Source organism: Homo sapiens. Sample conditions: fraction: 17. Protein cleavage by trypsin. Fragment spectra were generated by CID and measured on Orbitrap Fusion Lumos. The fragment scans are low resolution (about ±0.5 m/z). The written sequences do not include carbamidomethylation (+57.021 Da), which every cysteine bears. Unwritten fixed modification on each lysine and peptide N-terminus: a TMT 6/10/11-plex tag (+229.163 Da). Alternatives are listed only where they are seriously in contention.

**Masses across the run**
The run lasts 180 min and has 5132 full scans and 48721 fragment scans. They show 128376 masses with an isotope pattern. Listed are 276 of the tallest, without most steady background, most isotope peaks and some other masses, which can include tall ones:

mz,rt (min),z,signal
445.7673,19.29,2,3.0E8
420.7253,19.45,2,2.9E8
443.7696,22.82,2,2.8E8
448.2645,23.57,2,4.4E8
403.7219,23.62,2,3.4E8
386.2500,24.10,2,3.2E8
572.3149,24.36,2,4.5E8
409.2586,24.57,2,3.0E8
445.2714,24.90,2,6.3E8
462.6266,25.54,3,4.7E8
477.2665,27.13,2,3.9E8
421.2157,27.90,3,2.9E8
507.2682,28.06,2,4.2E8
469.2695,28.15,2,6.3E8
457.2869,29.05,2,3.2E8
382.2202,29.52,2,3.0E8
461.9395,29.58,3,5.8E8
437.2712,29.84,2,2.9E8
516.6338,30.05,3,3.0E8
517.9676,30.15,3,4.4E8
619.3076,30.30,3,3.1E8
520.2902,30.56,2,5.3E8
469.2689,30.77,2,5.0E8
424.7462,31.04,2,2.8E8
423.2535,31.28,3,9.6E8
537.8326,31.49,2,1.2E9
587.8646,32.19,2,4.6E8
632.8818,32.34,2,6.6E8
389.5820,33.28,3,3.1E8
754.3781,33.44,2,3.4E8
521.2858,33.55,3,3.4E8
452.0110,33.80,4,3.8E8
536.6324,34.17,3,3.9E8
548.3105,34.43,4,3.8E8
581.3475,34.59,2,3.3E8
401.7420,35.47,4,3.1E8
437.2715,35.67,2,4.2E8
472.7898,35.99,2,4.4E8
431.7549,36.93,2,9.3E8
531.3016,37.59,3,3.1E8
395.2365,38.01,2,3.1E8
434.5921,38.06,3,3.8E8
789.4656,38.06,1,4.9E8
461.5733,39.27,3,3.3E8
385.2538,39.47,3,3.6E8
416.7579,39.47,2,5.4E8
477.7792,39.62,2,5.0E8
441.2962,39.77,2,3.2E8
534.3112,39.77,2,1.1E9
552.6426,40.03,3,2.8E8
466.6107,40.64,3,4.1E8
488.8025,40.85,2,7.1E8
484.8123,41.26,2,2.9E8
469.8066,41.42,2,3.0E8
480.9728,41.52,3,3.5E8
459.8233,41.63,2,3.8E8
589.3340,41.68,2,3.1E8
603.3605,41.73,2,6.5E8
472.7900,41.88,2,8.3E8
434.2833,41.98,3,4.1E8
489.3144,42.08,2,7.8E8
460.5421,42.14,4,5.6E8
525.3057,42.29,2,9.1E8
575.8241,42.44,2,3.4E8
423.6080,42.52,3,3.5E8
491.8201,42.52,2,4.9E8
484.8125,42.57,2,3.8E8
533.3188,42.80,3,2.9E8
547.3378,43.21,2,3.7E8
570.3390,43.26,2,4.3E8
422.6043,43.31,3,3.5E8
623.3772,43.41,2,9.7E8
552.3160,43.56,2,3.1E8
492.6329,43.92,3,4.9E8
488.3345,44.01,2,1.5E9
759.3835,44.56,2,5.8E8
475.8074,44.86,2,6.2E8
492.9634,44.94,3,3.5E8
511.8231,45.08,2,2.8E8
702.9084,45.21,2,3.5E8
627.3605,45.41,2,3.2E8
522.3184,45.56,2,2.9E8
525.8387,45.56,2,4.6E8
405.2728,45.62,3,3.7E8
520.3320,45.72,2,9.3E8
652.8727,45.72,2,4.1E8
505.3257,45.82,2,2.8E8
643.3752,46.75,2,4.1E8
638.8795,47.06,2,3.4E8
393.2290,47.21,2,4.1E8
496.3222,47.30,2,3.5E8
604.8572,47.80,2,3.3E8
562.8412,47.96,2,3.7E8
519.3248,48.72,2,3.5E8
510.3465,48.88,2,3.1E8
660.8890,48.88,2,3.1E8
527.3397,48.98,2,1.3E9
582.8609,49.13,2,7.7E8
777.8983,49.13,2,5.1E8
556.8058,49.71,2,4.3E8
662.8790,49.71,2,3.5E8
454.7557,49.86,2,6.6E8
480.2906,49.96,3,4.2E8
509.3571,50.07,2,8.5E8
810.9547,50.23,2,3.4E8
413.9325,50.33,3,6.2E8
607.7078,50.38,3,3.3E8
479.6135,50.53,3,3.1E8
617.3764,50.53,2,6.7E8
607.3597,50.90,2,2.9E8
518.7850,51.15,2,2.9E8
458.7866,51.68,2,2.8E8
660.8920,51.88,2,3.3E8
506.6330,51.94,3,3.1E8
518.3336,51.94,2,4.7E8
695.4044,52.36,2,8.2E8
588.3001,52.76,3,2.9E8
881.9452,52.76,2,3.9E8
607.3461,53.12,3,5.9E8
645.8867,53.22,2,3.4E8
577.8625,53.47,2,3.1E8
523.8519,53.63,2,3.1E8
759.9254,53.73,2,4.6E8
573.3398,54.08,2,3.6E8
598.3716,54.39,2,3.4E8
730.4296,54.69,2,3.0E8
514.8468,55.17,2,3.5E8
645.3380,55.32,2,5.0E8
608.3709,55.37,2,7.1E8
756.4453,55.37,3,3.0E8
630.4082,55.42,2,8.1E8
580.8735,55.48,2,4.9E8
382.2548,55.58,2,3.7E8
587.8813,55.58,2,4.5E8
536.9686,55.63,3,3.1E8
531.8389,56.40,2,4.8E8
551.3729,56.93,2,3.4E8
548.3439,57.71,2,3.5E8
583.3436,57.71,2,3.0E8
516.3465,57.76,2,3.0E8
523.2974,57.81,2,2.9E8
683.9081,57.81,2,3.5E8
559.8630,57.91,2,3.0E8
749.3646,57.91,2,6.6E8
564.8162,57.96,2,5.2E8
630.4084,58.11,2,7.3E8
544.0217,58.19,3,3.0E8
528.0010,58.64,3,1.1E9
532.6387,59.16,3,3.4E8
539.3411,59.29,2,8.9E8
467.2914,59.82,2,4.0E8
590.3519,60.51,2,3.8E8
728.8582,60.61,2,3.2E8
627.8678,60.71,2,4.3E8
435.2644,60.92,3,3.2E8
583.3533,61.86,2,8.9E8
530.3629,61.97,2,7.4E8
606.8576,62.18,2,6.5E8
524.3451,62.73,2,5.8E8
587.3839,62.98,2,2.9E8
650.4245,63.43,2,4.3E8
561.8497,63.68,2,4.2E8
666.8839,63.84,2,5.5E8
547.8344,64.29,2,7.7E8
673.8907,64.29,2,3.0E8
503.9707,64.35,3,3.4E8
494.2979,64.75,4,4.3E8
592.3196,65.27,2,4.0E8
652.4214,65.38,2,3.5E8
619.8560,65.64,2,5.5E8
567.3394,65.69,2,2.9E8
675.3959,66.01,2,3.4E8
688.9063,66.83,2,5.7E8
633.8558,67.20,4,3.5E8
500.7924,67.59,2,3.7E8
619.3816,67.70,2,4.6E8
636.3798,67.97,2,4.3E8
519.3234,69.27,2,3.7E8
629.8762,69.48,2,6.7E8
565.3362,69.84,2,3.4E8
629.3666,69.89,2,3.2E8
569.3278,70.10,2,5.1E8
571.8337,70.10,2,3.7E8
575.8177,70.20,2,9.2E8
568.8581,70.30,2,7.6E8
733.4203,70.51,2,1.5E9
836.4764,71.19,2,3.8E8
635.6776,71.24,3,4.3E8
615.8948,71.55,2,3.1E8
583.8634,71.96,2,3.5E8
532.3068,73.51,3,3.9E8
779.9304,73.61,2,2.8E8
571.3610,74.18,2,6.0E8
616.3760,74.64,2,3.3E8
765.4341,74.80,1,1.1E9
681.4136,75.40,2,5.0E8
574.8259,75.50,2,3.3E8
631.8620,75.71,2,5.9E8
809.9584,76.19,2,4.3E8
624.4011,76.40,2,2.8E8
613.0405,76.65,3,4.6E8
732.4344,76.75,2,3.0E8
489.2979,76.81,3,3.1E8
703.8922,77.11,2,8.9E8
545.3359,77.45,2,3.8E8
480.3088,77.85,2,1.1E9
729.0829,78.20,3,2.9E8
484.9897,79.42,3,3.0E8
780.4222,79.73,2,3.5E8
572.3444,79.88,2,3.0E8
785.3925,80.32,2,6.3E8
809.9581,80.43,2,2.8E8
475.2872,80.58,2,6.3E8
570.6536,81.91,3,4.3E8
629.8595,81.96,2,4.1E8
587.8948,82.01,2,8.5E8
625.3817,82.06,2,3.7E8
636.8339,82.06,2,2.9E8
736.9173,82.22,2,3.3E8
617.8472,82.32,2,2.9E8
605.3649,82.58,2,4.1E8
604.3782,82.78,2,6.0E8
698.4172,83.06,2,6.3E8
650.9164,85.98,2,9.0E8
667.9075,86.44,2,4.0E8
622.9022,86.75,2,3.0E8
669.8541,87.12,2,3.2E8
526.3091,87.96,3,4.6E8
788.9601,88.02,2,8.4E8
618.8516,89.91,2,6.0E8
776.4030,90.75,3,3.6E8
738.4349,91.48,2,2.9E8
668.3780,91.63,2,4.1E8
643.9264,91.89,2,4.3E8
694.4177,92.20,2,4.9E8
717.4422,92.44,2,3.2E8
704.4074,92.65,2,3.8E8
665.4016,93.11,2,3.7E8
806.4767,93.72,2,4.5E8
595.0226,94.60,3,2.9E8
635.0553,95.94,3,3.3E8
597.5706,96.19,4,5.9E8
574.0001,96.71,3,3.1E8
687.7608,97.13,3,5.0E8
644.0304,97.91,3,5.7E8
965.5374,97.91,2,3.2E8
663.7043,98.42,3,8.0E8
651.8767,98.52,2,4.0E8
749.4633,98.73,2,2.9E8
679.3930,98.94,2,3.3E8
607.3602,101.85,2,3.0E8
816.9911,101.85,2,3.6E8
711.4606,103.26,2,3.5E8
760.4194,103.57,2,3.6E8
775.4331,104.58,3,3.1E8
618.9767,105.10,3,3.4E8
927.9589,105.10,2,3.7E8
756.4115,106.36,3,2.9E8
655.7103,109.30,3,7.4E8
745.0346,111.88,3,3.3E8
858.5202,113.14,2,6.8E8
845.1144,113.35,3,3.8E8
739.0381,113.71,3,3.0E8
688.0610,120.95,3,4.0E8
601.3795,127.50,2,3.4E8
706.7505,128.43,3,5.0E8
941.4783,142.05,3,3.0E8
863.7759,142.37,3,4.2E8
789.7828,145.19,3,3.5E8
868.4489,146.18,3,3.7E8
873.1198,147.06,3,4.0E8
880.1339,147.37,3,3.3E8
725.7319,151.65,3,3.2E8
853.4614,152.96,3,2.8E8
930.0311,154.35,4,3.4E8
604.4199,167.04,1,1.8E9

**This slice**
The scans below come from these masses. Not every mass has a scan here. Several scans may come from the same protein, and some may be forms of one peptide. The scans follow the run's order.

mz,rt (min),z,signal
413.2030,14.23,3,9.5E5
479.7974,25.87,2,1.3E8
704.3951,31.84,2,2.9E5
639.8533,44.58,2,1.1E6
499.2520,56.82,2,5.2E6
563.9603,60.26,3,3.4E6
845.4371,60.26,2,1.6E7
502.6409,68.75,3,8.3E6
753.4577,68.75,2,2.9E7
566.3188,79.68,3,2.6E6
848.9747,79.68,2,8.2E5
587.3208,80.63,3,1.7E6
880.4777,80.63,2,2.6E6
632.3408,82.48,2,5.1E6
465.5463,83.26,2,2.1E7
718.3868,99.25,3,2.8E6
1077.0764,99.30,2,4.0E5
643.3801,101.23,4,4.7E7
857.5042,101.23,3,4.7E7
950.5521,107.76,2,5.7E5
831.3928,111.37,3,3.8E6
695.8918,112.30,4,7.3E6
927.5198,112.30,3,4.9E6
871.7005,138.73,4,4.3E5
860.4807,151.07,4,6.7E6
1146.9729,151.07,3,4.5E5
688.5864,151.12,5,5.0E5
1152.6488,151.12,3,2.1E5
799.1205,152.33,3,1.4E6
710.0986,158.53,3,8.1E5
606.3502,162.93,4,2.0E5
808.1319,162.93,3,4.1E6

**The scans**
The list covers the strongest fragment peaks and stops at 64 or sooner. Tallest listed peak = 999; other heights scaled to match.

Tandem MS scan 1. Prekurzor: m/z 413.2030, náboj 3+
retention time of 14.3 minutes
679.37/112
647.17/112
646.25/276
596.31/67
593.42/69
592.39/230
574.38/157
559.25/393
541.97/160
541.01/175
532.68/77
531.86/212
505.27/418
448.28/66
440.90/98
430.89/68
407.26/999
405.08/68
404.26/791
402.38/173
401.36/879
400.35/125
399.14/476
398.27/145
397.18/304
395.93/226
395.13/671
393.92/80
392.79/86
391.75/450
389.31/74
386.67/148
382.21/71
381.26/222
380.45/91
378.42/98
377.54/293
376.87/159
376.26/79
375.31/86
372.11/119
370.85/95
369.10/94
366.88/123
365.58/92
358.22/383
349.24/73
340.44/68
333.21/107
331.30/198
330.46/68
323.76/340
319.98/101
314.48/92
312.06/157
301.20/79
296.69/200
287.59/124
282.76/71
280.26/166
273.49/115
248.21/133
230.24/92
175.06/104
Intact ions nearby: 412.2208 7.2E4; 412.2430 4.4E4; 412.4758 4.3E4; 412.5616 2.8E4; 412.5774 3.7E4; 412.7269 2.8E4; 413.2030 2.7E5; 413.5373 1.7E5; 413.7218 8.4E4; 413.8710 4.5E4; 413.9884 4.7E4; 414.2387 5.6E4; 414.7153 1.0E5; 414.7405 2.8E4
Call: QFSSCSHR
Reliability: 99%
From: Microtubule-associated serine/threonine-protein kinase 4 (MAST4, O15021) (or a close relative)
Assignments: 175.06 is y1 | 312.06 is y2 | 399.14 is y3 | 559.25 is y4 | 280.26 is y4(2+) | 646.25 is y5 | 323.76 is y5(2+) | 440.90 is y7(2+) | 358.22 is b1 | 505.27 is b2 | 592.39 is b3 | 679.37 is b4 | 407.26 is prec-H2O(3+) | 593.42 is b3 M+1 | 647.17 is y5 M+1

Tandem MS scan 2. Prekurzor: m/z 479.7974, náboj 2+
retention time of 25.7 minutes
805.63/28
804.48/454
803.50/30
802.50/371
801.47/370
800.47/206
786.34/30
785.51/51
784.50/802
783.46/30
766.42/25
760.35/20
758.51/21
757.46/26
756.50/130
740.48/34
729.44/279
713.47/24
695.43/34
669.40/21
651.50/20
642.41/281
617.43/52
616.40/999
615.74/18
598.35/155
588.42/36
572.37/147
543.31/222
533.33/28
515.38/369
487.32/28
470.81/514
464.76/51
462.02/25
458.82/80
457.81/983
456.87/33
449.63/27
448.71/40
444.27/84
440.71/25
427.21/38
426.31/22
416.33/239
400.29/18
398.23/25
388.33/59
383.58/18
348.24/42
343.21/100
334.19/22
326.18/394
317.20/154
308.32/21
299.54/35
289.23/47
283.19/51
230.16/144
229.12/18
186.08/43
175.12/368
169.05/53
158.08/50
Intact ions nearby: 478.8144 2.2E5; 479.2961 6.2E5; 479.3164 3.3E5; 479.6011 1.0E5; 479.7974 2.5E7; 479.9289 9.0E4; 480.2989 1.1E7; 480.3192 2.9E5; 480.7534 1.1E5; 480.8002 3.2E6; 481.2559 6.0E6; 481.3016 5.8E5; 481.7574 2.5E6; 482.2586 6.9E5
Call: SVVTPAR
Reliability: 98%
From: Acyl-protein thioesterase 2 (LYPLA2, O95372) (or a close relative)
Assignments: 175.12 is y1 | 343.21 is y3 | 444.27 is y4 | 543.31 is y5 | 642.41 is y6 | 317.20 is b1 | 416.33 is b2 | 515.38 is b3 | 616.40 is b4 | 713.47 is b5 | 784.50 is b6 | 158.08 is y1-NH3 | 229.12 is y2-NH3 | 326.18 is y3-NH3 | 426.31 is y4-H2O | 427.21 is y4-NH3 | 398.23 is b2-H2O | 598.35 is b4-H2O | 695.43 is b5-H2O | 766.42 is b6-H2O | 289.23 is a1 | 388.33 is a2 | 487.32 is a3 | 588.42 is a4 | 756.50 is a6 | 470.81 is prec-H2O(2+) | 617.43 is b4 M+1 | 785.51 is b6 M+1

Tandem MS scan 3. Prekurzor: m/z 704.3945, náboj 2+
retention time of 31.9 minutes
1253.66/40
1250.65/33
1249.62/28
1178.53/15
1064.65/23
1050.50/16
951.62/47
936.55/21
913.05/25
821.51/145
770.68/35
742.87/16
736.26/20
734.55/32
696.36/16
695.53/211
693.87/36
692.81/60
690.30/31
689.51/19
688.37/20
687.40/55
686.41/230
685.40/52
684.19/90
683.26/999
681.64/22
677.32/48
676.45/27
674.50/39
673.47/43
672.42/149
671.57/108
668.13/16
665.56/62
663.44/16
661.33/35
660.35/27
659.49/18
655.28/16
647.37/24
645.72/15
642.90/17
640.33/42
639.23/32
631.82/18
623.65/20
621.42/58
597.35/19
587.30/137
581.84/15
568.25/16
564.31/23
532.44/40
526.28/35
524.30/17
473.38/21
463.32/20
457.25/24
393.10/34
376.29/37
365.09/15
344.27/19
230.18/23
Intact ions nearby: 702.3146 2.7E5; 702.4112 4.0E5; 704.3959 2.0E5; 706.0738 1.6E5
Call: NQDSLGTSK
Reliability: 99%
From: DNA excision repair protein ERCC-6-like 2 (ERCC6L2, Q5T890)
Assignments: 376.29 is y1 | 463.32 is y2 | 564.31 is y3 | 621.42 is y4 | 734.55 is y5 | 821.51 is y6 | 936.55 is y7 | 1064.65 is y8 | 344.27 is b1 | 587.30 is b3 | 695.53 is prec-H2O(2+)

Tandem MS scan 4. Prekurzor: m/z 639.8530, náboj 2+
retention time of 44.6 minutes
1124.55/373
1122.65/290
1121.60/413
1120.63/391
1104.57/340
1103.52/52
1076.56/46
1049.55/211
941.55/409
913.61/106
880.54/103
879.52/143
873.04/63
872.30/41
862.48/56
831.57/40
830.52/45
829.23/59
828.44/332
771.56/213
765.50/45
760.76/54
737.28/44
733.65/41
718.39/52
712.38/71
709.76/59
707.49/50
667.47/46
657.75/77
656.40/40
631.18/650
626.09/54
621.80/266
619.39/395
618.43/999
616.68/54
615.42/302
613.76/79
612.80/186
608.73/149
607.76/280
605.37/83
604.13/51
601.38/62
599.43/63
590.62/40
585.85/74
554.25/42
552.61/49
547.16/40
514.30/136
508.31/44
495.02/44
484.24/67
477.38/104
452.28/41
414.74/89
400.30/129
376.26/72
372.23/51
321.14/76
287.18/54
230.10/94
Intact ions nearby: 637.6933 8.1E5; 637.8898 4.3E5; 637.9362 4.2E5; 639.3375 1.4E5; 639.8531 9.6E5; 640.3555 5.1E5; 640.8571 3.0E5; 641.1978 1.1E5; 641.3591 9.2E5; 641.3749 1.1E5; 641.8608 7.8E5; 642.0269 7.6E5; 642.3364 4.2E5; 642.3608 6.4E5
Call: GINEQGLYR
Reliability: 99%
From: Rho GTPase-activating protein 26 (ARHGAP26, Q9UNA1)
Assignments: 508.31 is y4 | 765.50 is y6 | 879.52 is y7 | 287.18 is b1 | 400.30 is b2 | 514.30 is b3 | 771.56 is b5 | 828.44 is b6 | 941.55 is b7 | 1104.57 is b8 | 321.14 is y2-NH3 | 862.48 is y7-NH3 | 372.23 is a2 | 913.61 is a7 | 631.18 is prec-H2O(2+) | 880.54 is y7 M+1

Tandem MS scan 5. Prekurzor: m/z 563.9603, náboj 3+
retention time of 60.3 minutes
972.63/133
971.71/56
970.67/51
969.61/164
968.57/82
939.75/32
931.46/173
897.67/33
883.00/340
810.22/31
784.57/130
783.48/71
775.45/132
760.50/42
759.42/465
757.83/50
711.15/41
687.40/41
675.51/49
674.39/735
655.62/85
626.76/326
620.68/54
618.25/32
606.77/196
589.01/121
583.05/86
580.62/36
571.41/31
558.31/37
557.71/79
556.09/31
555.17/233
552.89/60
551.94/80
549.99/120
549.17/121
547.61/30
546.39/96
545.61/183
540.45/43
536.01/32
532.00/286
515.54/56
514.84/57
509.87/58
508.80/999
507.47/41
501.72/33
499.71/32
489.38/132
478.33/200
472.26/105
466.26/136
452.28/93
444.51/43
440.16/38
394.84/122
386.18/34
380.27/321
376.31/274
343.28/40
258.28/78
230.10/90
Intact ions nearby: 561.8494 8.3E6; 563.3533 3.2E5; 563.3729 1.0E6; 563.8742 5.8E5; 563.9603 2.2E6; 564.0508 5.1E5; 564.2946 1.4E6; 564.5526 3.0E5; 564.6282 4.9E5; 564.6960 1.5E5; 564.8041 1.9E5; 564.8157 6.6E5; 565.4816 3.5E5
Call: TLTEPCPLASESR
Reliability: 99%
From: GPI-anchor transamidase component PIGT (PIGT, Q969N2)
Assignments: 478.33 is y4 | 549.17 is y5 | 759.42 is y7 | 380.27 is y7(2+) | 508.80 is y9(2+) | 444.51 is b2 | 674.39 is b4 | 931.46 is b6 | 466.26 is b6(2+) | 514.84 is b7(2+) | 571.41 is b8(2+) | 606.77 is b9(2+) | 675.51 is b4 M+1 | 760.50 is y7 M+1

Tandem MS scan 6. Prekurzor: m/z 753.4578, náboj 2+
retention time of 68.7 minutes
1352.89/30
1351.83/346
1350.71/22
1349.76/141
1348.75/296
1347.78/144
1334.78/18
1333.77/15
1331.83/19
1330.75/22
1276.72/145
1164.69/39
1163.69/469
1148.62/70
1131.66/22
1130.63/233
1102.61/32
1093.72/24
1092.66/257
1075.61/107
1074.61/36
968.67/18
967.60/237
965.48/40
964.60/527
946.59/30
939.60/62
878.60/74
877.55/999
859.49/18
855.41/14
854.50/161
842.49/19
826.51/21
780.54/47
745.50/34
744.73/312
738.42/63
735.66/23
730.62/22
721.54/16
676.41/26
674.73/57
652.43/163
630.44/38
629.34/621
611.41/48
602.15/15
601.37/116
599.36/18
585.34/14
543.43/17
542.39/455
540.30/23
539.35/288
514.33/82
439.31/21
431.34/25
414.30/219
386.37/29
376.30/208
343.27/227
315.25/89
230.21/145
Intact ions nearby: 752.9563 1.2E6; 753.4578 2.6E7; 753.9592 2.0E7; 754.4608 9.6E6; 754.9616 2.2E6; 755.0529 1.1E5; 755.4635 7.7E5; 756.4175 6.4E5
Call: LAQSPQLYK
Reliability: 99%
From: Aspartate--tRNA ligase, cytoplasmic (DARS1, P14868)
Assignments: 376.30 is y1 | 539.35 is y2 | 652.43 is y3 | 780.54 is y4 | 877.55 is y5 | 439.31 is y5(2+) | 964.60 is y6 | 1092.66 is y7 | 1163.69 is y8 | 343.27 is b1 | 414.30 is b2 | 542.39 is b3 | 629.34 is b4 | 854.50 is b6 | 967.60 is b7 | 1130.63 is b8 | 946.59 is y6-H2O | 1074.61 is y7-H2O | 1075.61 is y7-NH3 | 611.41 is b4-H2O | 315.25 is a1 | 386.37 is a2 | 514.33 is a3 | 601.37 is a4 | 826.51 is a6 | 939.60 is a7 | 1102.61 is a8 | 744.73 is prec-H2O(2+) | 540.30 is y2 M+1 | 543.43 is b3 M+1 | 630.44 is b4 M+1 | 855.41 is b6 M+1 | 878.60 is y5 M+1 | 965.48 is y6 M+1 | 968.67 is b7 M+1 | 1093.72 is y7 M+1 | 1131.66 is b8 M+1 | 1164.69 is y8 M+1

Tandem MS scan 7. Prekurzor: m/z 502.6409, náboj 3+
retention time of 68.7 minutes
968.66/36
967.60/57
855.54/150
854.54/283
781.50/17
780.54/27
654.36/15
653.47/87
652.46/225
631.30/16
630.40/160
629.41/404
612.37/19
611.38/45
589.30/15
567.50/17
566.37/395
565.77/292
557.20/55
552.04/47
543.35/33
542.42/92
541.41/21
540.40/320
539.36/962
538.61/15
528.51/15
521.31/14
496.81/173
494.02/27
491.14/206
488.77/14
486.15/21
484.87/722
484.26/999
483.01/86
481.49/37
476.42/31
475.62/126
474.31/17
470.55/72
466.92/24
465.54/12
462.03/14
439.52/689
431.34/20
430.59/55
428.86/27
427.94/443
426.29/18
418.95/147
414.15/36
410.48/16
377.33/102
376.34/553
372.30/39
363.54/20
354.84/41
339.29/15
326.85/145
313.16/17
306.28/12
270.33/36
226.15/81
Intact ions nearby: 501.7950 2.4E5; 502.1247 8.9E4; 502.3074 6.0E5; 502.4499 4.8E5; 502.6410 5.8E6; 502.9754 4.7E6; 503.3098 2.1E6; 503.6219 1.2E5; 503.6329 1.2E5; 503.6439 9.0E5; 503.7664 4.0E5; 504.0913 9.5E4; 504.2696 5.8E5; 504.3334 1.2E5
Same neutral mass as scan 6, in a different charge state and at about the same time. Shared peaks include scan 6's b4, b6, b7, y1, y2, y3, y4 and y5(2+).
Call: LAQSPQLYK
Reliability: 99%
From: Aspartate--tRNA ligase, cytoplasmic (DARS1, P14868)
Assignments: 376.34 is y1 | 539.36 is y2 | 270.33 is y2(2+) | 652.46 is y3 | 326.85 is y3(2+) | 780.54 is y4 | 439.52 is y5(2+) | 483.01 is y6(2+) | 542.42 is b3 | 629.41 is b4 | 854.54 is b6 | 427.94 is b6(2+) | 967.60 is b7 | 484.26 is b7(2+) | 565.77 is b8(2+) | 611.38 is b4-H2O | 354.84 is b5-H2O(2+) | 418.95 is b6-H2O(2+) | 475.62 is b7-H2O(2+) | 496.81 is prec-H2O(3+) | 377.33 is y1 M+1 | 540.40 is y2 M+1 | 543.35 is b3 M+1 | 630.40 is b4 M+1 | 653.47 is y3 M+1 | 781.50 is y4 M+1 | 855.54 is b6 M+1 | 968.66 is b7 M+1

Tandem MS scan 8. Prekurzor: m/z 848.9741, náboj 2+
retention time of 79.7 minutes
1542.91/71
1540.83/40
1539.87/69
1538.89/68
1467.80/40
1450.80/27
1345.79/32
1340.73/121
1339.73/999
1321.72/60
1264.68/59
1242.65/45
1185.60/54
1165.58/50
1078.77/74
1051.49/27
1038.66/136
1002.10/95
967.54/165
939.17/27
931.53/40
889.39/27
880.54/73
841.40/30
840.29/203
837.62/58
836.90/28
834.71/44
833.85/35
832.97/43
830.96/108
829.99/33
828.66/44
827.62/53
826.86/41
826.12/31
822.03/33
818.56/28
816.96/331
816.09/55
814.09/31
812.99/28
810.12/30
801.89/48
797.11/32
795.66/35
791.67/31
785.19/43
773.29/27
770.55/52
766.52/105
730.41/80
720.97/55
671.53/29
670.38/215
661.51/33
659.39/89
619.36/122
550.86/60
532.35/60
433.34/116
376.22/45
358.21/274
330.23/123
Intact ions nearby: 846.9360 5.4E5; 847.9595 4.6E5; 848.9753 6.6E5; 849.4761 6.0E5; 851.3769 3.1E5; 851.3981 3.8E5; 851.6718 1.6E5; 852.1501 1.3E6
Call: QPGFASNFSVGK
Reliability: 99%
From: Tudor domain-containing protein 7 (TDRD7, Q8NHU6)
Assignments: 376.22 is y1 | 433.34 is y2 | 532.35 is y3 | 619.36 is y4 | 766.52 is y5 | 880.54 is y6 | 967.54 is y7 | 1038.66 is y8 | 1185.60 is y9 | 1242.65 is y10 | 1339.73 is y11 | 670.38 is y11(2+) | 358.21 is b1 | 659.39 is b4 | 730.41 is b5 | 931.53 is b7 | 1165.58 is b9 | 1264.68 is b10 | 330.23 is a1 | 840.29 is prec-H2O(2+) | 1340.73 is y11 M+1

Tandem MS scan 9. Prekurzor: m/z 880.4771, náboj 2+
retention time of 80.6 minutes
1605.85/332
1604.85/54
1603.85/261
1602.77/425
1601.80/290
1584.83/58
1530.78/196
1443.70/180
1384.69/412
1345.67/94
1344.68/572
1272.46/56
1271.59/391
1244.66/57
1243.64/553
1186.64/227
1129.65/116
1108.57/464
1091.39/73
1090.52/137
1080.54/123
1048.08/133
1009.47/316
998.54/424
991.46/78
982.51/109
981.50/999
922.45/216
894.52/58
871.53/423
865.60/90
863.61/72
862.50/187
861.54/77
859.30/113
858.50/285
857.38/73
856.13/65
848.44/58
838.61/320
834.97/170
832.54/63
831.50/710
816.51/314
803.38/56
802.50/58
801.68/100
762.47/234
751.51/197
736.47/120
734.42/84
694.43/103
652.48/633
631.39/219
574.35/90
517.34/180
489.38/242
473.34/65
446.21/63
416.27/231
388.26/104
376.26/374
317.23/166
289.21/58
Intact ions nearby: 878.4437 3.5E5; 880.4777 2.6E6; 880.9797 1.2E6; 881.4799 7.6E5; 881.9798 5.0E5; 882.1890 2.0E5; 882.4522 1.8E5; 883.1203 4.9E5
Call: SVTGGMCSVYLK
Reliability: 99%
From: Transcription elongation factor SPT5 (SUPT5H, O00267)
Assignments: 376.26 is y1 | 652.48 is y3 | 751.51 is y4 | 838.61 is y5 | 998.54 is y6 | 1129.65 is y7 | 1186.64 is y8 | 1243.64 is y9 | 1344.68 is y10 | 1443.70 is y11 | 317.23 is b1 | 416.27 is b2 | 517.34 is b3 | 574.35 is b4 | 631.39 is b5 | 762.47 is b6 | 922.45 is b7 | 1009.47 is b8 | 1108.57 is b9 | 1271.59 is b10 | 1384.69 is b11 | 991.46 is b8-H2O | 1090.52 is b9-H2O | 289.21 is a1 | 388.26 is a2 | 894.52 is a7 | 1080.54 is a9 | 489.38 is y2 or a3 | 734.42 is a6 or y4-NH3 | 981.50 is y6-NH3 or a8 | 871.53 is prec-H2O(2+) | 1091.39 is b9-H2O M+1 | 1244.66 is y9 M+1 | 1272.46 is b10 M+1 | 1345.67 is y10 M+1

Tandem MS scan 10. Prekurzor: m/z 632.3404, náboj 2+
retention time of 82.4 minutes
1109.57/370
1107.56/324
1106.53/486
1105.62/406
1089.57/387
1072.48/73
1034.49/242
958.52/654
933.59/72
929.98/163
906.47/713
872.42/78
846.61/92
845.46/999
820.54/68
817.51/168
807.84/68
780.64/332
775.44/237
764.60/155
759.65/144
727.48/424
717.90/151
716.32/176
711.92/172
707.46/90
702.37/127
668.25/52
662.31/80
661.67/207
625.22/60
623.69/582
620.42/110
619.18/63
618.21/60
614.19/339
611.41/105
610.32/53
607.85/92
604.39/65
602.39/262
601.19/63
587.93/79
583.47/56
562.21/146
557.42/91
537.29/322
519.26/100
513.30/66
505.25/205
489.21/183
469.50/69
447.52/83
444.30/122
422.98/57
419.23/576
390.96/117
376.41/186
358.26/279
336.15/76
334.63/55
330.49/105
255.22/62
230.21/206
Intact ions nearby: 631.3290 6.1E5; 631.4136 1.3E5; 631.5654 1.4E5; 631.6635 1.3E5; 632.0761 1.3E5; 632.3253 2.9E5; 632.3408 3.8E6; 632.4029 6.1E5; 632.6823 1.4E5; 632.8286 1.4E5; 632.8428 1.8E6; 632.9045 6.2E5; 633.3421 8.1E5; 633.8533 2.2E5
Call: QMLNELMR
Reliability: 99%
From: Pericentriolar material 1 protein (PCM1, Q15154)
Assignments: 419.23 is y3 | 662.31 is y5 | 775.44 is y6 | 906.47 is y7 | 358.26 is b1 | 489.21 is b2 | 602.39 is b3 | 716.32 is b4 | 845.46 is b5 | 958.52 is b6 | 1089.57 is b7 | 1072.48 is b7-NH3 | 623.69 is prec-H2O(2+) | 846.61 is b5 M+1

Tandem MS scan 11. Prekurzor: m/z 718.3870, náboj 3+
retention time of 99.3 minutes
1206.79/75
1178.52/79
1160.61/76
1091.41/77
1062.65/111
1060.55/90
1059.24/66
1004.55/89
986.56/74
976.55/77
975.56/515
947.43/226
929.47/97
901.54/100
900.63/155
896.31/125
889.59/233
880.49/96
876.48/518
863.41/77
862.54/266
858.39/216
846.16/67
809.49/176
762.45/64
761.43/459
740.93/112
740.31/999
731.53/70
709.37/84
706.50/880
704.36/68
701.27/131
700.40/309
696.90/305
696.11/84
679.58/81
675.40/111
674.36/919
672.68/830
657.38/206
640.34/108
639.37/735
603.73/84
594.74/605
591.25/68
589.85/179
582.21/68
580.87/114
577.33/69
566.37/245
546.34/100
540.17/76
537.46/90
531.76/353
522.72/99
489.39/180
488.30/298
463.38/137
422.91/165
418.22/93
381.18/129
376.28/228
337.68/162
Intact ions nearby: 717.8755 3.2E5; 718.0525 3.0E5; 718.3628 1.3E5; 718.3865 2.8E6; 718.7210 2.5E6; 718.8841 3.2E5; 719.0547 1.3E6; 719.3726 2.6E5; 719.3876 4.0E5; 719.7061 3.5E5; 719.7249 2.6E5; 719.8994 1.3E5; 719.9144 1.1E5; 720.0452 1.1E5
Call: DVFLSAISSGADSPNSK
Reliability: 99%
From: Tudor domain-containing protein 7 (TDRD7, Q8NHU6)
Assignments: 376.28 is y1 | 463.38 is y2 | 577.33 is y3 | 674.36 is y4 | 337.68 is y4(2+) | 761.43 is y5 | 381.18 is y5(2+) | 876.48 is y6 | 947.43 is y7 | 1004.55 is y8 | 1091.41 is y9 | 546.34 is y9(2+) | 1178.52 is y10 | 589.85 is y10(2+) | 591.25 is b3 | 704.36 is b4 | 862.54 is b6 | 975.56 is b7 | 1062.65 is b8 | 531.76 is b8(2+) | 1206.79 is b10 | 603.73 is b10(2+) | 639.37 is b11(2+) | 696.90 is b12(2+) | 740.31 is b13(2+) | 846.16 is b15(2+) | 889.59 is b16(2+) | 657.38 is y4-NH3 | 929.47 is y7-H2O | 986.56 is y8-H2O | 537.46 is y9-H2O(2+) | 1160.61 is y10-H2O | 580.87 is y10-H2O(2+) | 566.37 is b9-H2O(2+) | 594.74 is b10-H2O(2+) | 731.53 is b13-H2O(2+) | 880.49 is b16-H2O(2+) | 675.40 is y4 M+1 | 762.45 is y5 M+1 | 863.41 is b6 M+1 | 976.55 is b7 M+1

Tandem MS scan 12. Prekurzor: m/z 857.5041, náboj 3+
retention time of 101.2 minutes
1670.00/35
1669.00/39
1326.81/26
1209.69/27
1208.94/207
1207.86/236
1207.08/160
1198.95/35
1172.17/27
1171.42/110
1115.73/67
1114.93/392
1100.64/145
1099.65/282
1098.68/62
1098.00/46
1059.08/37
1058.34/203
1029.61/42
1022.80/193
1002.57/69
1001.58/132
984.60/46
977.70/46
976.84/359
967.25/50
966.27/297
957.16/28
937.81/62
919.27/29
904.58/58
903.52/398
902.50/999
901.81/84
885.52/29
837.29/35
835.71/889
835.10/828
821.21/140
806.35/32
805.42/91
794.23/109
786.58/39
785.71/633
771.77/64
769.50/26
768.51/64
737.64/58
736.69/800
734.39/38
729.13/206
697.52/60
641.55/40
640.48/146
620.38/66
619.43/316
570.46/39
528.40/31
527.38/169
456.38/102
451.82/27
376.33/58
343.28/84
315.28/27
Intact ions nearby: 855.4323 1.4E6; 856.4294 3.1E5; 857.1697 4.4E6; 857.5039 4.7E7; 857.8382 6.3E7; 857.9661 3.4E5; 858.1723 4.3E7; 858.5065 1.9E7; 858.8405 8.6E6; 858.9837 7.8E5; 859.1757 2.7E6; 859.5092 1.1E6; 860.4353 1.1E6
Call: ILAIGASEDKLVPADNEK
Reliability: 99%
From: Dihydrolipoyllysine-residue acetyltransferase component of pyruvate dehydrogenase complex, mitochondrial (DLAT, P10515)
Assignments: 376.33 is y1 | 619.43 is y3 | 734.39 is y4 | 805.42 is y5 | 902.50 is y6 | 451.82 is y6(2+) | 1001.58 is y7 | 736.69 is y9(2+) | 794.23 is y10(2+) | 901.81 is y12(2+) | 937.81 is y13(2+) | 966.27 is y14(2+) | 1022.80 is y15(2+) | 1058.34 is y16(2+) | 1114.93 is y17(2+) | 343.28 is b1 | 456.38 is b2 | 527.38 is b3 | 640.48 is b4 | 697.52 is b5 | 768.51 is b6 | 984.60 is b8 | 1099.65 is b9 | 729.13 is b10(2+) | 785.71 is b11(2+) | 1669.00 is b12 | 835.10 is b12(2+) | 919.27 is b14(2+) | 976.84 is b15(2+) | 885.52 is y6-NH3 | 957.16 is y14-H2O(2+) | 315.28 is a1 | 528.40 is b3 M+1 | 620.38 is y3 M+1 | 641.55 is b4 M+1 | 769.50 is b6 M+1 | 806.35 is y5 M+1 | 903.52 is y6 M+1 | 1002.57 is y7 M+1 | 1100.64 is b9 M+1 | 1670.00 is b12 M+1

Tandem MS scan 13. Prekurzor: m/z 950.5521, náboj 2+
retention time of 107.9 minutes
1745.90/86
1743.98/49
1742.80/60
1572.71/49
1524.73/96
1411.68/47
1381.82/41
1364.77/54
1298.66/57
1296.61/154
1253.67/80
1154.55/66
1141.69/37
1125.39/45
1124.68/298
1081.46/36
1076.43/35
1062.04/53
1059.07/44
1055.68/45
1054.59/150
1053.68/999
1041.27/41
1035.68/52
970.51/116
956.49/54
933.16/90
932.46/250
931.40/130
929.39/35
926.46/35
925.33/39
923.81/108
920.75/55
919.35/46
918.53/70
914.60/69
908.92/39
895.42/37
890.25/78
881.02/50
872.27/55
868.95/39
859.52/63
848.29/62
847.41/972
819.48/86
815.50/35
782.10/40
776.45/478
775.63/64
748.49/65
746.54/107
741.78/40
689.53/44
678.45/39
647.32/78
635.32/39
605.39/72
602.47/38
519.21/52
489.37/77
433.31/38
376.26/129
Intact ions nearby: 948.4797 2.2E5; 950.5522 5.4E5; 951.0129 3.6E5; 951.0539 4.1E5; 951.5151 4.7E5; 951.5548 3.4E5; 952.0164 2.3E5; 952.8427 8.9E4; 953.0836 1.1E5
Call: ASMQEAPPLGSLLK
Reliability: 99%
From: Microtubule-associated serine/threonine-protein kinase 4 (MAST4, O15021)
Assignments: 376.26 is y1 | 489.37 is y2 | 602.47 is y3 | 689.53 is y4 | 746.54 is y5 | 859.52 is y6 | 1053.68 is y8 | 1124.68 is y9 | 1253.67 is y10 | 1381.82 is y11 | 519.21 is b3 | 647.32 is b4 | 776.45 is b5 | 847.41 is b6 | 1154.55 is b9 | 1298.66 is b11 | 1411.68 is b12 | 1524.73 is b13 | 1035.68 is y8-H2O | 1364.77 is y11-NH3 | 819.48 is a6 | 848.29 is b6 M+1 | 1054.59 is y8 M+1

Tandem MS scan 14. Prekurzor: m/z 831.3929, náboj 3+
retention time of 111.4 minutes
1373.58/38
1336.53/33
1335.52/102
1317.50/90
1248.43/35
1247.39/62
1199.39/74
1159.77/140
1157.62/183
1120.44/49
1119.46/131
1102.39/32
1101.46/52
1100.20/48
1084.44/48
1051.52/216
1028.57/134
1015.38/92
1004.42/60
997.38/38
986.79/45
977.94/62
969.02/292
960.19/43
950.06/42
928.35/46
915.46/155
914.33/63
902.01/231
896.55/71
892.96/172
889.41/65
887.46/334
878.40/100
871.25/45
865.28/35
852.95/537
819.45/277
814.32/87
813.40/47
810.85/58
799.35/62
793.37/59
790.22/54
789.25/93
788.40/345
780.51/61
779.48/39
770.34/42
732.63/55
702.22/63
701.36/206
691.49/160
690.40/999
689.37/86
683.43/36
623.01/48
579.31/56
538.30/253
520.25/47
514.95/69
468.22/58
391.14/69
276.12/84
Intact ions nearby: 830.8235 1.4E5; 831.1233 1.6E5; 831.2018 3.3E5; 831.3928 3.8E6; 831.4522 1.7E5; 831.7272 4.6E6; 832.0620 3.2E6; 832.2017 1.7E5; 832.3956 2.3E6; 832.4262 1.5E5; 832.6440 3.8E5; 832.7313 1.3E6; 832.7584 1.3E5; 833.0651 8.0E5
Call: AEFIPQLESEDDTSYFDTR
Reliability: 99%
From: Microtubule-associated serine/threonine-protein kinase 4 (MAST4, O15021) (or a close relative)
Assignments: 276.12 is y2 | 391.14 is y3 | 538.30 is y4 | 701.36 is y5 | 788.40 is y6 | 889.41 is y7 | 1004.42 is y8 | 1119.46 is y9 | 1335.52 is y11 | 902.01 is y15(2+) | 690.40 is b4 | 915.46 is b6 | 1028.57 is b7 | 1157.62 is b8 | 623.01 is b9(2+) | 1373.58 is b10 | 852.95 is b13(2+) | 896.55 is b14(2+) | 977.94 is b15(2+) | 1051.52 is b16(2+) | 1159.77 is b18(2+) | 520.25 is y4-H2O | 770.34 is y6-H2O | 1101.46 is y9-H2O | 1317.50 is y11-H2O | 892.96 is y15-H2O(2+) | 793.37 is b12-H2O(2+) | 887.46 is b14-H2O(2+) | 969.02 is b15-H2O(2+) | 691.49 is b4 M+1 | 702.22 is y5 M+1 | 1120.44 is y9 M+1 | 1336.53 is y11 M+1

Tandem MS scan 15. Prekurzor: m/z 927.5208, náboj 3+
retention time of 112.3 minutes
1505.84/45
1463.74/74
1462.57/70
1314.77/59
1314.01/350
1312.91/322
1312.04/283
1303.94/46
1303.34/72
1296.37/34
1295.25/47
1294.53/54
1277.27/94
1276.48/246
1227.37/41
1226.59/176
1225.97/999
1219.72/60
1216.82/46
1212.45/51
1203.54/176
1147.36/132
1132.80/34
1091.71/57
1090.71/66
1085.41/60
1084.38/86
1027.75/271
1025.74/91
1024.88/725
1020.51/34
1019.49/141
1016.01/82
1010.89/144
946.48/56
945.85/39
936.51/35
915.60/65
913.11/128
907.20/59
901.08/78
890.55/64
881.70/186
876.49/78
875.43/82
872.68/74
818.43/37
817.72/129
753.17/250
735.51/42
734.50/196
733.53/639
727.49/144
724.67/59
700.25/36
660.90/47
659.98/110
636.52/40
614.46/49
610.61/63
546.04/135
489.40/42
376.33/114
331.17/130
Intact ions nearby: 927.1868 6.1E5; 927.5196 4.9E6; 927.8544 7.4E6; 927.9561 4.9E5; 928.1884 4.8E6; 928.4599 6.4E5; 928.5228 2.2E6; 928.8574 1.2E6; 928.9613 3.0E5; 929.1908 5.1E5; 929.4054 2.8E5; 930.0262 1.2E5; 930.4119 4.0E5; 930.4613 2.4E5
Call: TPWLYEQEGEVEKPFIK
Reliability: 99%
From: Pericentriolar material 1 protein (PCM1, Q15154)
Assignments: 376.33 is y1 | 489.40 is y2 | 636.52 is y3 | 733.53 is y4 | 1090.71 is y5 | 546.04 is y5(2+) | 1219.72 is y6 | 659.98 is y7(2+) | 724.67 is y8(2+) | 753.17 is y9(2+) | 881.70 is y11(2+) | 945.85 is y12(2+) | 1027.75 is y13(2+) | 1084.38 is y14(2+) | 1225.97 is y16(2+) | 331.17 is b1 | 614.46 is b3 | 727.49 is b4 | 890.55 is b5 | 1019.49 is b6 | 1147.36 is b7 | 1276.48 is b8 | 1462.57 is b10 | 1024.88 is b13(2+) | 1203.54 is b16(2+) | 817.72 is y10(2+) or y16(3+) | 1016.01 is b13-NH3(2+) or b13-H2O(2+) | 734.50 is y4 M+1 | 1020.51 is b6 M+1 | 1091.71 is y5 M+1 | 1463.74 is b10 M+1

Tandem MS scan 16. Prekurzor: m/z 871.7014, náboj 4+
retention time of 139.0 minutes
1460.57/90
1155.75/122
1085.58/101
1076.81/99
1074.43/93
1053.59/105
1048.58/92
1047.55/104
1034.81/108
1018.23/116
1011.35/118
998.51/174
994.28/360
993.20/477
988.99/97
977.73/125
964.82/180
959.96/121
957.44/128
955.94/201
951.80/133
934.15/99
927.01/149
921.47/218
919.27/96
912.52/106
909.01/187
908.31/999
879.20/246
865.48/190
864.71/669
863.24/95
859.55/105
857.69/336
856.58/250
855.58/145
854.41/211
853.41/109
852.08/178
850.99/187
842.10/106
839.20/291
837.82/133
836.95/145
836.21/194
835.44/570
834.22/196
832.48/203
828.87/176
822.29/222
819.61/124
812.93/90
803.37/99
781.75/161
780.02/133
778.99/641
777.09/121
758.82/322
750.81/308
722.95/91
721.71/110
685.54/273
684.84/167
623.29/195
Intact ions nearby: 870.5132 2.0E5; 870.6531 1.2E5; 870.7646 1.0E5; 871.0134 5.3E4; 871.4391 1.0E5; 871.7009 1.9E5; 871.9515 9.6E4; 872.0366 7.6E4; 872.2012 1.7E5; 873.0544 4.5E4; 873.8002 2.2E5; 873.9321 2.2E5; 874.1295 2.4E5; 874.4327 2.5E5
Call: M[Oxidation]VM[Oxidation]PSWFDLMGLSPDAPEDEAGIKK
Reliability: 55%
Other possibilities: M[Oxidation]VMPSWFDLM[Oxidation]GLSPDAPEDEAGIKK, probability 20%; MVM[Oxidation]PSWFDLM[Oxidation]GLSPDAPEDEAGIKK, probability 10%
The site of the modification is ambiguous.
From: Acyl-protein thioesterase 2 (LYPLA2, O95372)
Assignments for the first candidate: 758.82 is y10(2+) | 864.71 is y12(2+) | 908.31 is y13(2+) | 964.82 is y14(2+) | 993.20 is y15(2+) | 623.29 is b3 | 778.99 is b11(2+) | 835.44 is b12(2+) | 879.20 is b13(2+)

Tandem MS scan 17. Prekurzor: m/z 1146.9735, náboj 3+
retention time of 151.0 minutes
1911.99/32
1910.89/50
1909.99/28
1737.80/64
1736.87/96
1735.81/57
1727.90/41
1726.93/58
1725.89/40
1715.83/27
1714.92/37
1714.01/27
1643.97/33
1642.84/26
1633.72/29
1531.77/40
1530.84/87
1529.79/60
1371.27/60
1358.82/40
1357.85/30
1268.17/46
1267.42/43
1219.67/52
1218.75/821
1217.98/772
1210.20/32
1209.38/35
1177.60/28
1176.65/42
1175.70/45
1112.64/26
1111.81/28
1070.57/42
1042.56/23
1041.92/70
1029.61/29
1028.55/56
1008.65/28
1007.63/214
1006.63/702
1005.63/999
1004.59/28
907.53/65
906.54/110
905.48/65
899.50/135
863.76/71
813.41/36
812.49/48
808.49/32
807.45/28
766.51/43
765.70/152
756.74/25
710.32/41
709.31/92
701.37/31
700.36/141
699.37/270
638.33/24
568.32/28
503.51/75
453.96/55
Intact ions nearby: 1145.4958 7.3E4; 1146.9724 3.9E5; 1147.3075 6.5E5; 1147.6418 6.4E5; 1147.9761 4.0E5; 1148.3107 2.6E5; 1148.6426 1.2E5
Call: VAPAPAAVVPPTGPGMAPVPTGVFTDIPISNIR
Reliability: 90%
From: Dihydrolipoyllysine-residue acetyltransferase component of pyruvate dehydrogenase complex, mitochondrial (DLAT, P10515)
Assignments: 699.37 is y6 | 812.49 is y7 | 1028.55 is y9 | 1175.70 is y10 | 1529.79 is y14 | 765.70 is y14(2+) | 1725.89 is y16 | 1217.98 is y24(2+) | 568.32 is b4 | 807.45 is b7 | 906.54 is b8 | 1005.63 is b9 | 1357.85 is b13 | 1642.84 is b16 | 1714.01 is b17 | 700.36 is y6 M+1 | 907.53 is b8 M+1 | 1006.63 is b9 M+1 | 1029.61 is y9 M+1 | 1643.97 is b16 M+1

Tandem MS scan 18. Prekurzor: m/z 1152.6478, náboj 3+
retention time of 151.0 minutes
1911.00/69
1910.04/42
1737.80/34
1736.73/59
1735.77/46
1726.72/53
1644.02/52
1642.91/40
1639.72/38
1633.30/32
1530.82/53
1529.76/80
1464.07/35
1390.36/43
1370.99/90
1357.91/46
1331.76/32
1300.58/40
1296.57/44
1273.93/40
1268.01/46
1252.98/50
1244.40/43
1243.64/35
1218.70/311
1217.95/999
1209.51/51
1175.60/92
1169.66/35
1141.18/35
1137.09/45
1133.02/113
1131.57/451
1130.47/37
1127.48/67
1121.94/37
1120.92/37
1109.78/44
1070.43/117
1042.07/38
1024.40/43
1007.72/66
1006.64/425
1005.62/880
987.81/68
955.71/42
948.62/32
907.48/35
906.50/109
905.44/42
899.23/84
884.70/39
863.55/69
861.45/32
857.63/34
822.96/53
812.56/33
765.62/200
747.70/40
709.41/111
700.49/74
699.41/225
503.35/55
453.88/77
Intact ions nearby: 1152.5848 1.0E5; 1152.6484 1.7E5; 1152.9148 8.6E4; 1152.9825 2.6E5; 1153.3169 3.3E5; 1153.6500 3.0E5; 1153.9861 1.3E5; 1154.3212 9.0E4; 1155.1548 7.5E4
Call: VAPAPAAVVPPTGPGM[Oxidation]APVPTGVFTDIPISNIR as its M+1 isotope
Reliability: 55%
Other possibilities: VAPAPAAVVPPTGP[Oxidation]GMAPVPTGVFTDIPISNIR as its M+1 isotope, probability 30%
The site of the modification is ambiguous.
From: Dihydrolipoyllysine-residue acetyltransferase component of pyruvate dehydrogenase complex, mitochondrial (DLAT, P10515)
Assignments for the first candidate: 699.41 is y6 | 812.56 is y7 | 1175.60 is y10 | 1331.76 is y12 | 1529.76 is y14 | 765.62 is y14(2+) | 863.55 is y16(2+) | 899.23 is y17(2+) | 906.50 is b8 | 1005.62 is b9 | 1357.91 is b13 | 1131.57 is b23-H2O(2+) | 700.49 is y6 M+1 | 907.48 is b8 M+1 | 1006.64 is b9 M+1 | 1530.82 is y14 M+1

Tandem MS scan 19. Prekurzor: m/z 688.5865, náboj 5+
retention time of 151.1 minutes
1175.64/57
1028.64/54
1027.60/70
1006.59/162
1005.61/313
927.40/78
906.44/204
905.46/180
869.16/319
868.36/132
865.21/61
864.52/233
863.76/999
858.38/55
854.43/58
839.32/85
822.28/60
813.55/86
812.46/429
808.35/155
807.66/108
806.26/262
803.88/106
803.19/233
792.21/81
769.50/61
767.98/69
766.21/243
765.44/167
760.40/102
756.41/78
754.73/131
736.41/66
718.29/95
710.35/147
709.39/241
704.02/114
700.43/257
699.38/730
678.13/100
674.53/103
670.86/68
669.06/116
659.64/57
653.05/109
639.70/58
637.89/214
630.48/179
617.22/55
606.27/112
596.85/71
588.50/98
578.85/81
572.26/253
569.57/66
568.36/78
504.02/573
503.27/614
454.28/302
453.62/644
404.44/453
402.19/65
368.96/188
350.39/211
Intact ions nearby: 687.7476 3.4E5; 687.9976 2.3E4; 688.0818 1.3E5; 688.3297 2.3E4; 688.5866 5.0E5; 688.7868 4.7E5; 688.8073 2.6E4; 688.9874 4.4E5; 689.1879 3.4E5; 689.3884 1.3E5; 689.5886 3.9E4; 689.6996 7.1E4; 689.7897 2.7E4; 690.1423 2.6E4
Same neutral mass as scan 17, in a different charge state and at about the same time. Shared peaks include that scan's b4, b7, b8, b9, y6, y7, y10 and y14(2+).
Call: VAPAPAAVVPPTGPGMAPVPTGVFTDIPISNIR
Reliability: 90%
From: Dihydrolipoyllysine-residue acetyltransferase component of pyruvate dehydrogenase complex, mitochondrial (DLAT, P10515)
Assignments: 402.19 is y3 | 699.38 is y6 | 350.39 is y6(2+) | 812.46 is y7 | 927.40 is y8 | 1175.64 is y10 | 588.50 is y10(2+) | 637.89 is y11(2+) | 765.44 is y14(2+) | 863.76 is y16(2+) | 568.36 is b4 | 736.41 is b6 | 807.66 is b7 | 404.44 is b7(2+) | 906.44 is b8 | 1005.61 is b9 | 503.27 is b9(2+) | 854.43 is y16-H2O(2+) | 700.43 is y6 M+1 | 813.55 is y7 M+1 | 1006.59 is b9 M+1

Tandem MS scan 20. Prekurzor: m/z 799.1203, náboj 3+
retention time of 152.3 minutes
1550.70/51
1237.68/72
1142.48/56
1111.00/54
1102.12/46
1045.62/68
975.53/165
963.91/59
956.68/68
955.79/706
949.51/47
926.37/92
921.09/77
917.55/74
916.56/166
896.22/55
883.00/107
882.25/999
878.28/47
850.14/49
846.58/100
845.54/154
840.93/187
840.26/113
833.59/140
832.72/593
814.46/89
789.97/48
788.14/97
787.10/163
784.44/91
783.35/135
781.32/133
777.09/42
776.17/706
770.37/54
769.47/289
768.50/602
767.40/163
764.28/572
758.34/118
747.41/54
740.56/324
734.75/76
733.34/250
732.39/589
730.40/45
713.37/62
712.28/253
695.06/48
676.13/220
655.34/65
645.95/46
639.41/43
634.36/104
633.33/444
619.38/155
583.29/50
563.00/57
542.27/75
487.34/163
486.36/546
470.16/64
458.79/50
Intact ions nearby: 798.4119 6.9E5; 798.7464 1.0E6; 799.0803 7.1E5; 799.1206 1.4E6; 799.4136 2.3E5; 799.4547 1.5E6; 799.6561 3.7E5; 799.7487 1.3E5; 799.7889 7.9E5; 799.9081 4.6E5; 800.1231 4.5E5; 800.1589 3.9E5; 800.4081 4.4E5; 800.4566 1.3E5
Call: IAQLLPQEDLEALVM[Oxidation]PTLR
Reliability: 99%
From: Serine/threonine-protein phosphatase 2A 65 kDa regulatory subunit A alpha isoform (PPP2R1A, P30153)
Assignments: 486.36 is y4 | 633.33 is y5 | 732.39 is y6 | 845.54 is y7 | 916.56 is y8 | 458.79 is y8(2+) | 1045.62 is y9 | 814.46 is y14(2+) | 542.27 is b3 | 655.34 is b4 | 768.50 is b5 | 1237.68 is b9 | 619.38 is b9(2+) | 676.13 is b10(2+) | 740.56 is b11(2+) | 776.17 is b12(2+) | 832.72 is b13(2+) | 882.25 is b14(2+) | 955.79 is b15(2+) | 975.53 is b7-H2O | 1102.12 is b18-H2O(2+) | 767.40 is b12-H2O(2+) or b12-NH3(2+) | 487.34 is y4 M+1 | 634.36 is y5 M+1 | 733.34 is y6 M+1 | 769.47 is b5 M+1 | 846.58 is y7 M+1 | 917.55 is y8 M+1

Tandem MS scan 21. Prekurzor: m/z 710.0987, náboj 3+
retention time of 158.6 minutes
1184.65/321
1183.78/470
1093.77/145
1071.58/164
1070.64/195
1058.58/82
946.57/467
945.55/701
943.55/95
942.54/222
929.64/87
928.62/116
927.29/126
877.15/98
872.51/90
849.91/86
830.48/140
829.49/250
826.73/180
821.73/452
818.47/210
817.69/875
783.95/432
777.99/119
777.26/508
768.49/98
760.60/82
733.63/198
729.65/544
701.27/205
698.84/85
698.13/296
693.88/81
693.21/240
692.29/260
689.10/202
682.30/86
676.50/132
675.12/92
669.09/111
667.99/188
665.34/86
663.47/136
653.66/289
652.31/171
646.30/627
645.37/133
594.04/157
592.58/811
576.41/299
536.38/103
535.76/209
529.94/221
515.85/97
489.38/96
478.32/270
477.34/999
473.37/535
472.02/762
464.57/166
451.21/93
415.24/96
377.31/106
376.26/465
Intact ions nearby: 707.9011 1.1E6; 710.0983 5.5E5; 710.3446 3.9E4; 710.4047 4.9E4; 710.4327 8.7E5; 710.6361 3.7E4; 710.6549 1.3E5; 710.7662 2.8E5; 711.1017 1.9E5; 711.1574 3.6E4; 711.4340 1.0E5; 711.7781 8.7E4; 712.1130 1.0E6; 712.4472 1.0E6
Call: LLEMLIQLPANSVTK
Reliability: 99%
From: GPI-anchor transamidase component PIGT (PIGT, Q969N2)
Assignments: 376.26 is y1 | 477.34 is y2 | 576.41 is y3 | 663.47 is y4 | 945.55 is y7 | 473.37 is y7(2+) | 1058.58 is y8 | 529.94 is y8(2+) | 594.04 is y9(2+) | 829.49 is b5 | 942.54 is b6 | 1070.64 is b7 | 535.76 is b7(2+) | 1183.78 is b8 | 592.58 is b8(2+) | 676.50 is b10(2+) | 733.63 is b11(2+) | 826.73 is b13(2+) | 877.15 is b14(2+) | 645.37 is y4-H2O | 817.69 is b13-H2O(2+) | 777.26 is b12(2+) or y5 | 377.31 is y1 M+1 | 478.32 is y2 M+1 | 943.55 is b6 M+1 | 946.57 is y7 M+1 | 1071.58 is b7 M+1 | 1184.65 is b8 M+1

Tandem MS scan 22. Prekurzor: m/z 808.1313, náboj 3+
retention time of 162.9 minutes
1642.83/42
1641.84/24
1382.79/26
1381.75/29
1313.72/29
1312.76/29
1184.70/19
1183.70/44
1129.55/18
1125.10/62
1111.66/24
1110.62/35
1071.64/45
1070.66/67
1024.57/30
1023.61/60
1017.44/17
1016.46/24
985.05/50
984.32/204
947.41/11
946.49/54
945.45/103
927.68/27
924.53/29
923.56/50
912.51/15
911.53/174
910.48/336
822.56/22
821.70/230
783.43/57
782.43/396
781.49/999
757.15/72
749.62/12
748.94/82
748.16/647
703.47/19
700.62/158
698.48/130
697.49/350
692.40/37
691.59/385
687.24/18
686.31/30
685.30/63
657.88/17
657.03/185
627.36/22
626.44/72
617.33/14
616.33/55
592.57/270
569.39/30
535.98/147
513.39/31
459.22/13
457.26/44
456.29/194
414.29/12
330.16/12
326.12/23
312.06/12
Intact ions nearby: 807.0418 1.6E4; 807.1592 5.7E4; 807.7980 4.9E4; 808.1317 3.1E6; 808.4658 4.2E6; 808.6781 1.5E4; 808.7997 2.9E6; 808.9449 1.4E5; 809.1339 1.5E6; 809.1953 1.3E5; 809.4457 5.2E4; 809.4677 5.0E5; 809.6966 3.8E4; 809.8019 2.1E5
Call: ALVLAPEFLESLEPDLPALR
Reliability: 99%
From: Long-chain fatty acid transport protein 3 (SLC27A3, Q5K4L6)
Assignments: 456.29 is y4 | 569.39 is y5 | 781.49 is y7 | 910.48 is y8 | 1023.61 is y9 | 1110.62 is y10 | 414.29 is b2 | 513.39 is b3 | 626.44 is b4 | 697.49 is b5 | 923.56 is b7 | 1070.66 is b8 | 535.98 is b8(2+) | 1183.70 is b9 | 592.57 is b9(2+) | 1312.76 is b10 | 657.03 is b10(2+) | 700.62 is b11(2+) | 757.15 is b12(2+) | 1641.84 is b13 | 821.70 is b13(2+) | 927.68 is b15(2+) | 984.32 is b16(2+) | 1381.75 is b11-H2O | 691.59 is b11-H2O(2+) | 748.16 is b12-H2O(2+) | 457.26 is y4 M+1 | 627.36 is b4 M+1 | 698.48 is b5 M+1 | 782.43 is y7 M+1 | 911.53 is y8 M+1 | 924.53 is b7 M+1 | 1024.57 is y9 M+1 | 1071.64 is b8 M+1 | 1111.66 is y10 M+1 | 1184.70 is b9 M+1 | 1313.72 is b10 M+1 | 1382.79 is b11-H2O M+1

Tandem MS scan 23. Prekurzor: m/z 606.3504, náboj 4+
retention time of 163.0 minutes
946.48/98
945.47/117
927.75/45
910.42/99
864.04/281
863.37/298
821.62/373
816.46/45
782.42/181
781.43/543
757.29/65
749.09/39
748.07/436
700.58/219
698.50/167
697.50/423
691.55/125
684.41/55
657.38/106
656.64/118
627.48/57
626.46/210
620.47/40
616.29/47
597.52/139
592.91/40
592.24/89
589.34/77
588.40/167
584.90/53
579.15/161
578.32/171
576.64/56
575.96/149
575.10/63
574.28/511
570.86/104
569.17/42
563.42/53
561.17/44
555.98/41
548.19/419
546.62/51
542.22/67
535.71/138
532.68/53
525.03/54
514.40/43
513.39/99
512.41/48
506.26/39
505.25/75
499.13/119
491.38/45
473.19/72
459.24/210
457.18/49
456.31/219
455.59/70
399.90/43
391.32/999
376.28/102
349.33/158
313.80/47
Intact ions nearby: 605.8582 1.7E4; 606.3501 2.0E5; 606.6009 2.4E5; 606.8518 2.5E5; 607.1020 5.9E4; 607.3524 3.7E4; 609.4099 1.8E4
The same neutral mass as scan 22, at another charge and at about the same time. The peaks in common include scan 22's b4, b5, b10(2+), b11(2+), b13(2+), y4, y7 and y8.
Call: ALVLAPEFLESLEPDLPALR
Reliability: 99%
From: Long-chain fatty acid transport protein 3 (SLC27A3, Q5K4L6)
Assignments: 456.31 is y4 | 684.41 is y6 | 781.43 is y7 | 391.32 is y7(2+) | 910.42 is y8 | 555.98 is y10(2+) | 620.47 is y11(2+) | 863.37 is y15(2+) | 513.39 is b3 | 626.46 is b4 | 697.50 is b5 | 657.38 is b10(2+) | 700.58 is b11(2+) | 821.62 is b13(2+) | 691.55 is b11-H2O(2+) | 748.07 is b12-H2O(2+) | 457.18 is y4 M+1 | 514.40 is b3 M+1 | 627.48 is b4 M+1 | 698.50 is b5 M+1 | 782.42 is y7 M+1

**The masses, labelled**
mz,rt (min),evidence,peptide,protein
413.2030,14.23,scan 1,QFSSCSHR,MAST4 (or a close relative)
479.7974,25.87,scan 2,SVVTPAR,LYPLA2 (or a close relative)
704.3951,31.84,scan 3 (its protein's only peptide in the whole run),NQDSLGTSK,ERCC6L2 (rests on one peptide)
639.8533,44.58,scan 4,GINEQGLYR,ARHGAP26
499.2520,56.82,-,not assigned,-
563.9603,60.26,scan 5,TLTEPCPLASESR,PIGT
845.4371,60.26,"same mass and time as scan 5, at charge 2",TLTEPCPLASESR,PIGT
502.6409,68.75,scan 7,LAQSPQLYK,DARS1
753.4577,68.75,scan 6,LAQSPQLYK,DARS1
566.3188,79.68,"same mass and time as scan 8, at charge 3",QPGFASNFSVGK,TDRD7
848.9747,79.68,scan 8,QPGFASNFSVGK,TDRD7
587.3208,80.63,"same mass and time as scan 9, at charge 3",SVTGGMCSVYLK,SUPT5H
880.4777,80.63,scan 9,SVTGGMCSVYLK,SUPT5H
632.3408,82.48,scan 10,QMLNELMR,PCM1
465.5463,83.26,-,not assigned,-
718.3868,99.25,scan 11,DVFLSAISSGADSPNSK,TDRD7
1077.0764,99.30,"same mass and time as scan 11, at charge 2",DVFLSAISSGADSPNSK,TDRD7
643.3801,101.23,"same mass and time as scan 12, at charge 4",ILAIGASEDKLVPADNEK,DLAT
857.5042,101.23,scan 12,ILAIGASEDKLVPADNEK,DLAT
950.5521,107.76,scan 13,ASMQEAPPLGSLLK,MAST4
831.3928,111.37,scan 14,AEFIPQLESEDDTSYFDTR,MAST4 (or a close relative)
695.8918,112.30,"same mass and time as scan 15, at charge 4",TPWLYEQEGEVEKPFIK,PCM1
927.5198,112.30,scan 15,TPWLYEQEGEVEKPFIK,PCM1
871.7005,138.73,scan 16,M[Oxidation]VM[Oxidation]PSWFDLMGLSPDAPEDEAGIKK (site uncertain),LYPLA2
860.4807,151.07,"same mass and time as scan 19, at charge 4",VAPAPAAVVPPTGPGMAPVPTGVFTDIPISNIR,DLAT
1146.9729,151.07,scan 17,VAPAPAAVVPPTGPGMAPVPTGVFTDIPISNIR,DLAT
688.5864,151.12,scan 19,VAPAPAAVVPPTGPGMAPVPTGVFTDIPISNIR,DLAT
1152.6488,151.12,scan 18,VAPAPAAVVPPTGPGM[Oxidation]APVPTGVFTDIPISNIR as its M+1 isotope (site uncertain),DLAT
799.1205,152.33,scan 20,IAQLLPQEDLEALVM[Oxidation]PTLR,PPP2R1A
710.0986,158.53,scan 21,LLEMLIQLPANSVTK,PIGT
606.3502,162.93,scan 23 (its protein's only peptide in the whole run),ALVLAPEFLESLEPDLPALR,SLC27A3 (rests on one peptide)
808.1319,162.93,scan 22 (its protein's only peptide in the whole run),ALVLAPEFLESLEPDLPALR,SLC27A3 (rests on one peptide)

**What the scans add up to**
- Scans 1, 13 and 14: 3 peptides of Microtubule-associated serine/threonine-protein kinase 4 (MAST4, O15021). These scans cover residues 856-874, 900-907 and 1591-1604 of its 2623 residues. 2 of the peptides could also come from a close relative.
- Scans 2 and 16: 2 peptides of Acyl-protein thioesterase 2 (LYPLA2, O95372). These scans cover residues 70-94 and 193-199 of its 231 residues. 1 of the peptides could also come from a close relative.
- Scans 5 and 21: 2 peptides of GPI-anchor transamidase component PIGT (PIGT, Q969N2). These scans cover residues 267-279 and 427-441 of its 578 residues.
- Scans 8 and 11: 2 peptides of Tudor domain-containing protein 7 (TDRD7, Q8NHU6). These scans cover residues 125-136 and 847-863 of its 1098 residues.
- Scans 10 and 15: 2 peptides of Pericentriolar material 1 protein (PCM1, Q15154). These scans cover residues 1077-1084 and 1209-1225 of its 2024 residues.
- Scans 12, 17, 18 and 19: 2 peptides of Dihydrolipoyllysine-residue acetyltransferase component of pyruvate dehydrogenase complex, mitochondrial (DLAT, P10515). These scans cover residues 397-429 and 587-604 of its 647 residues.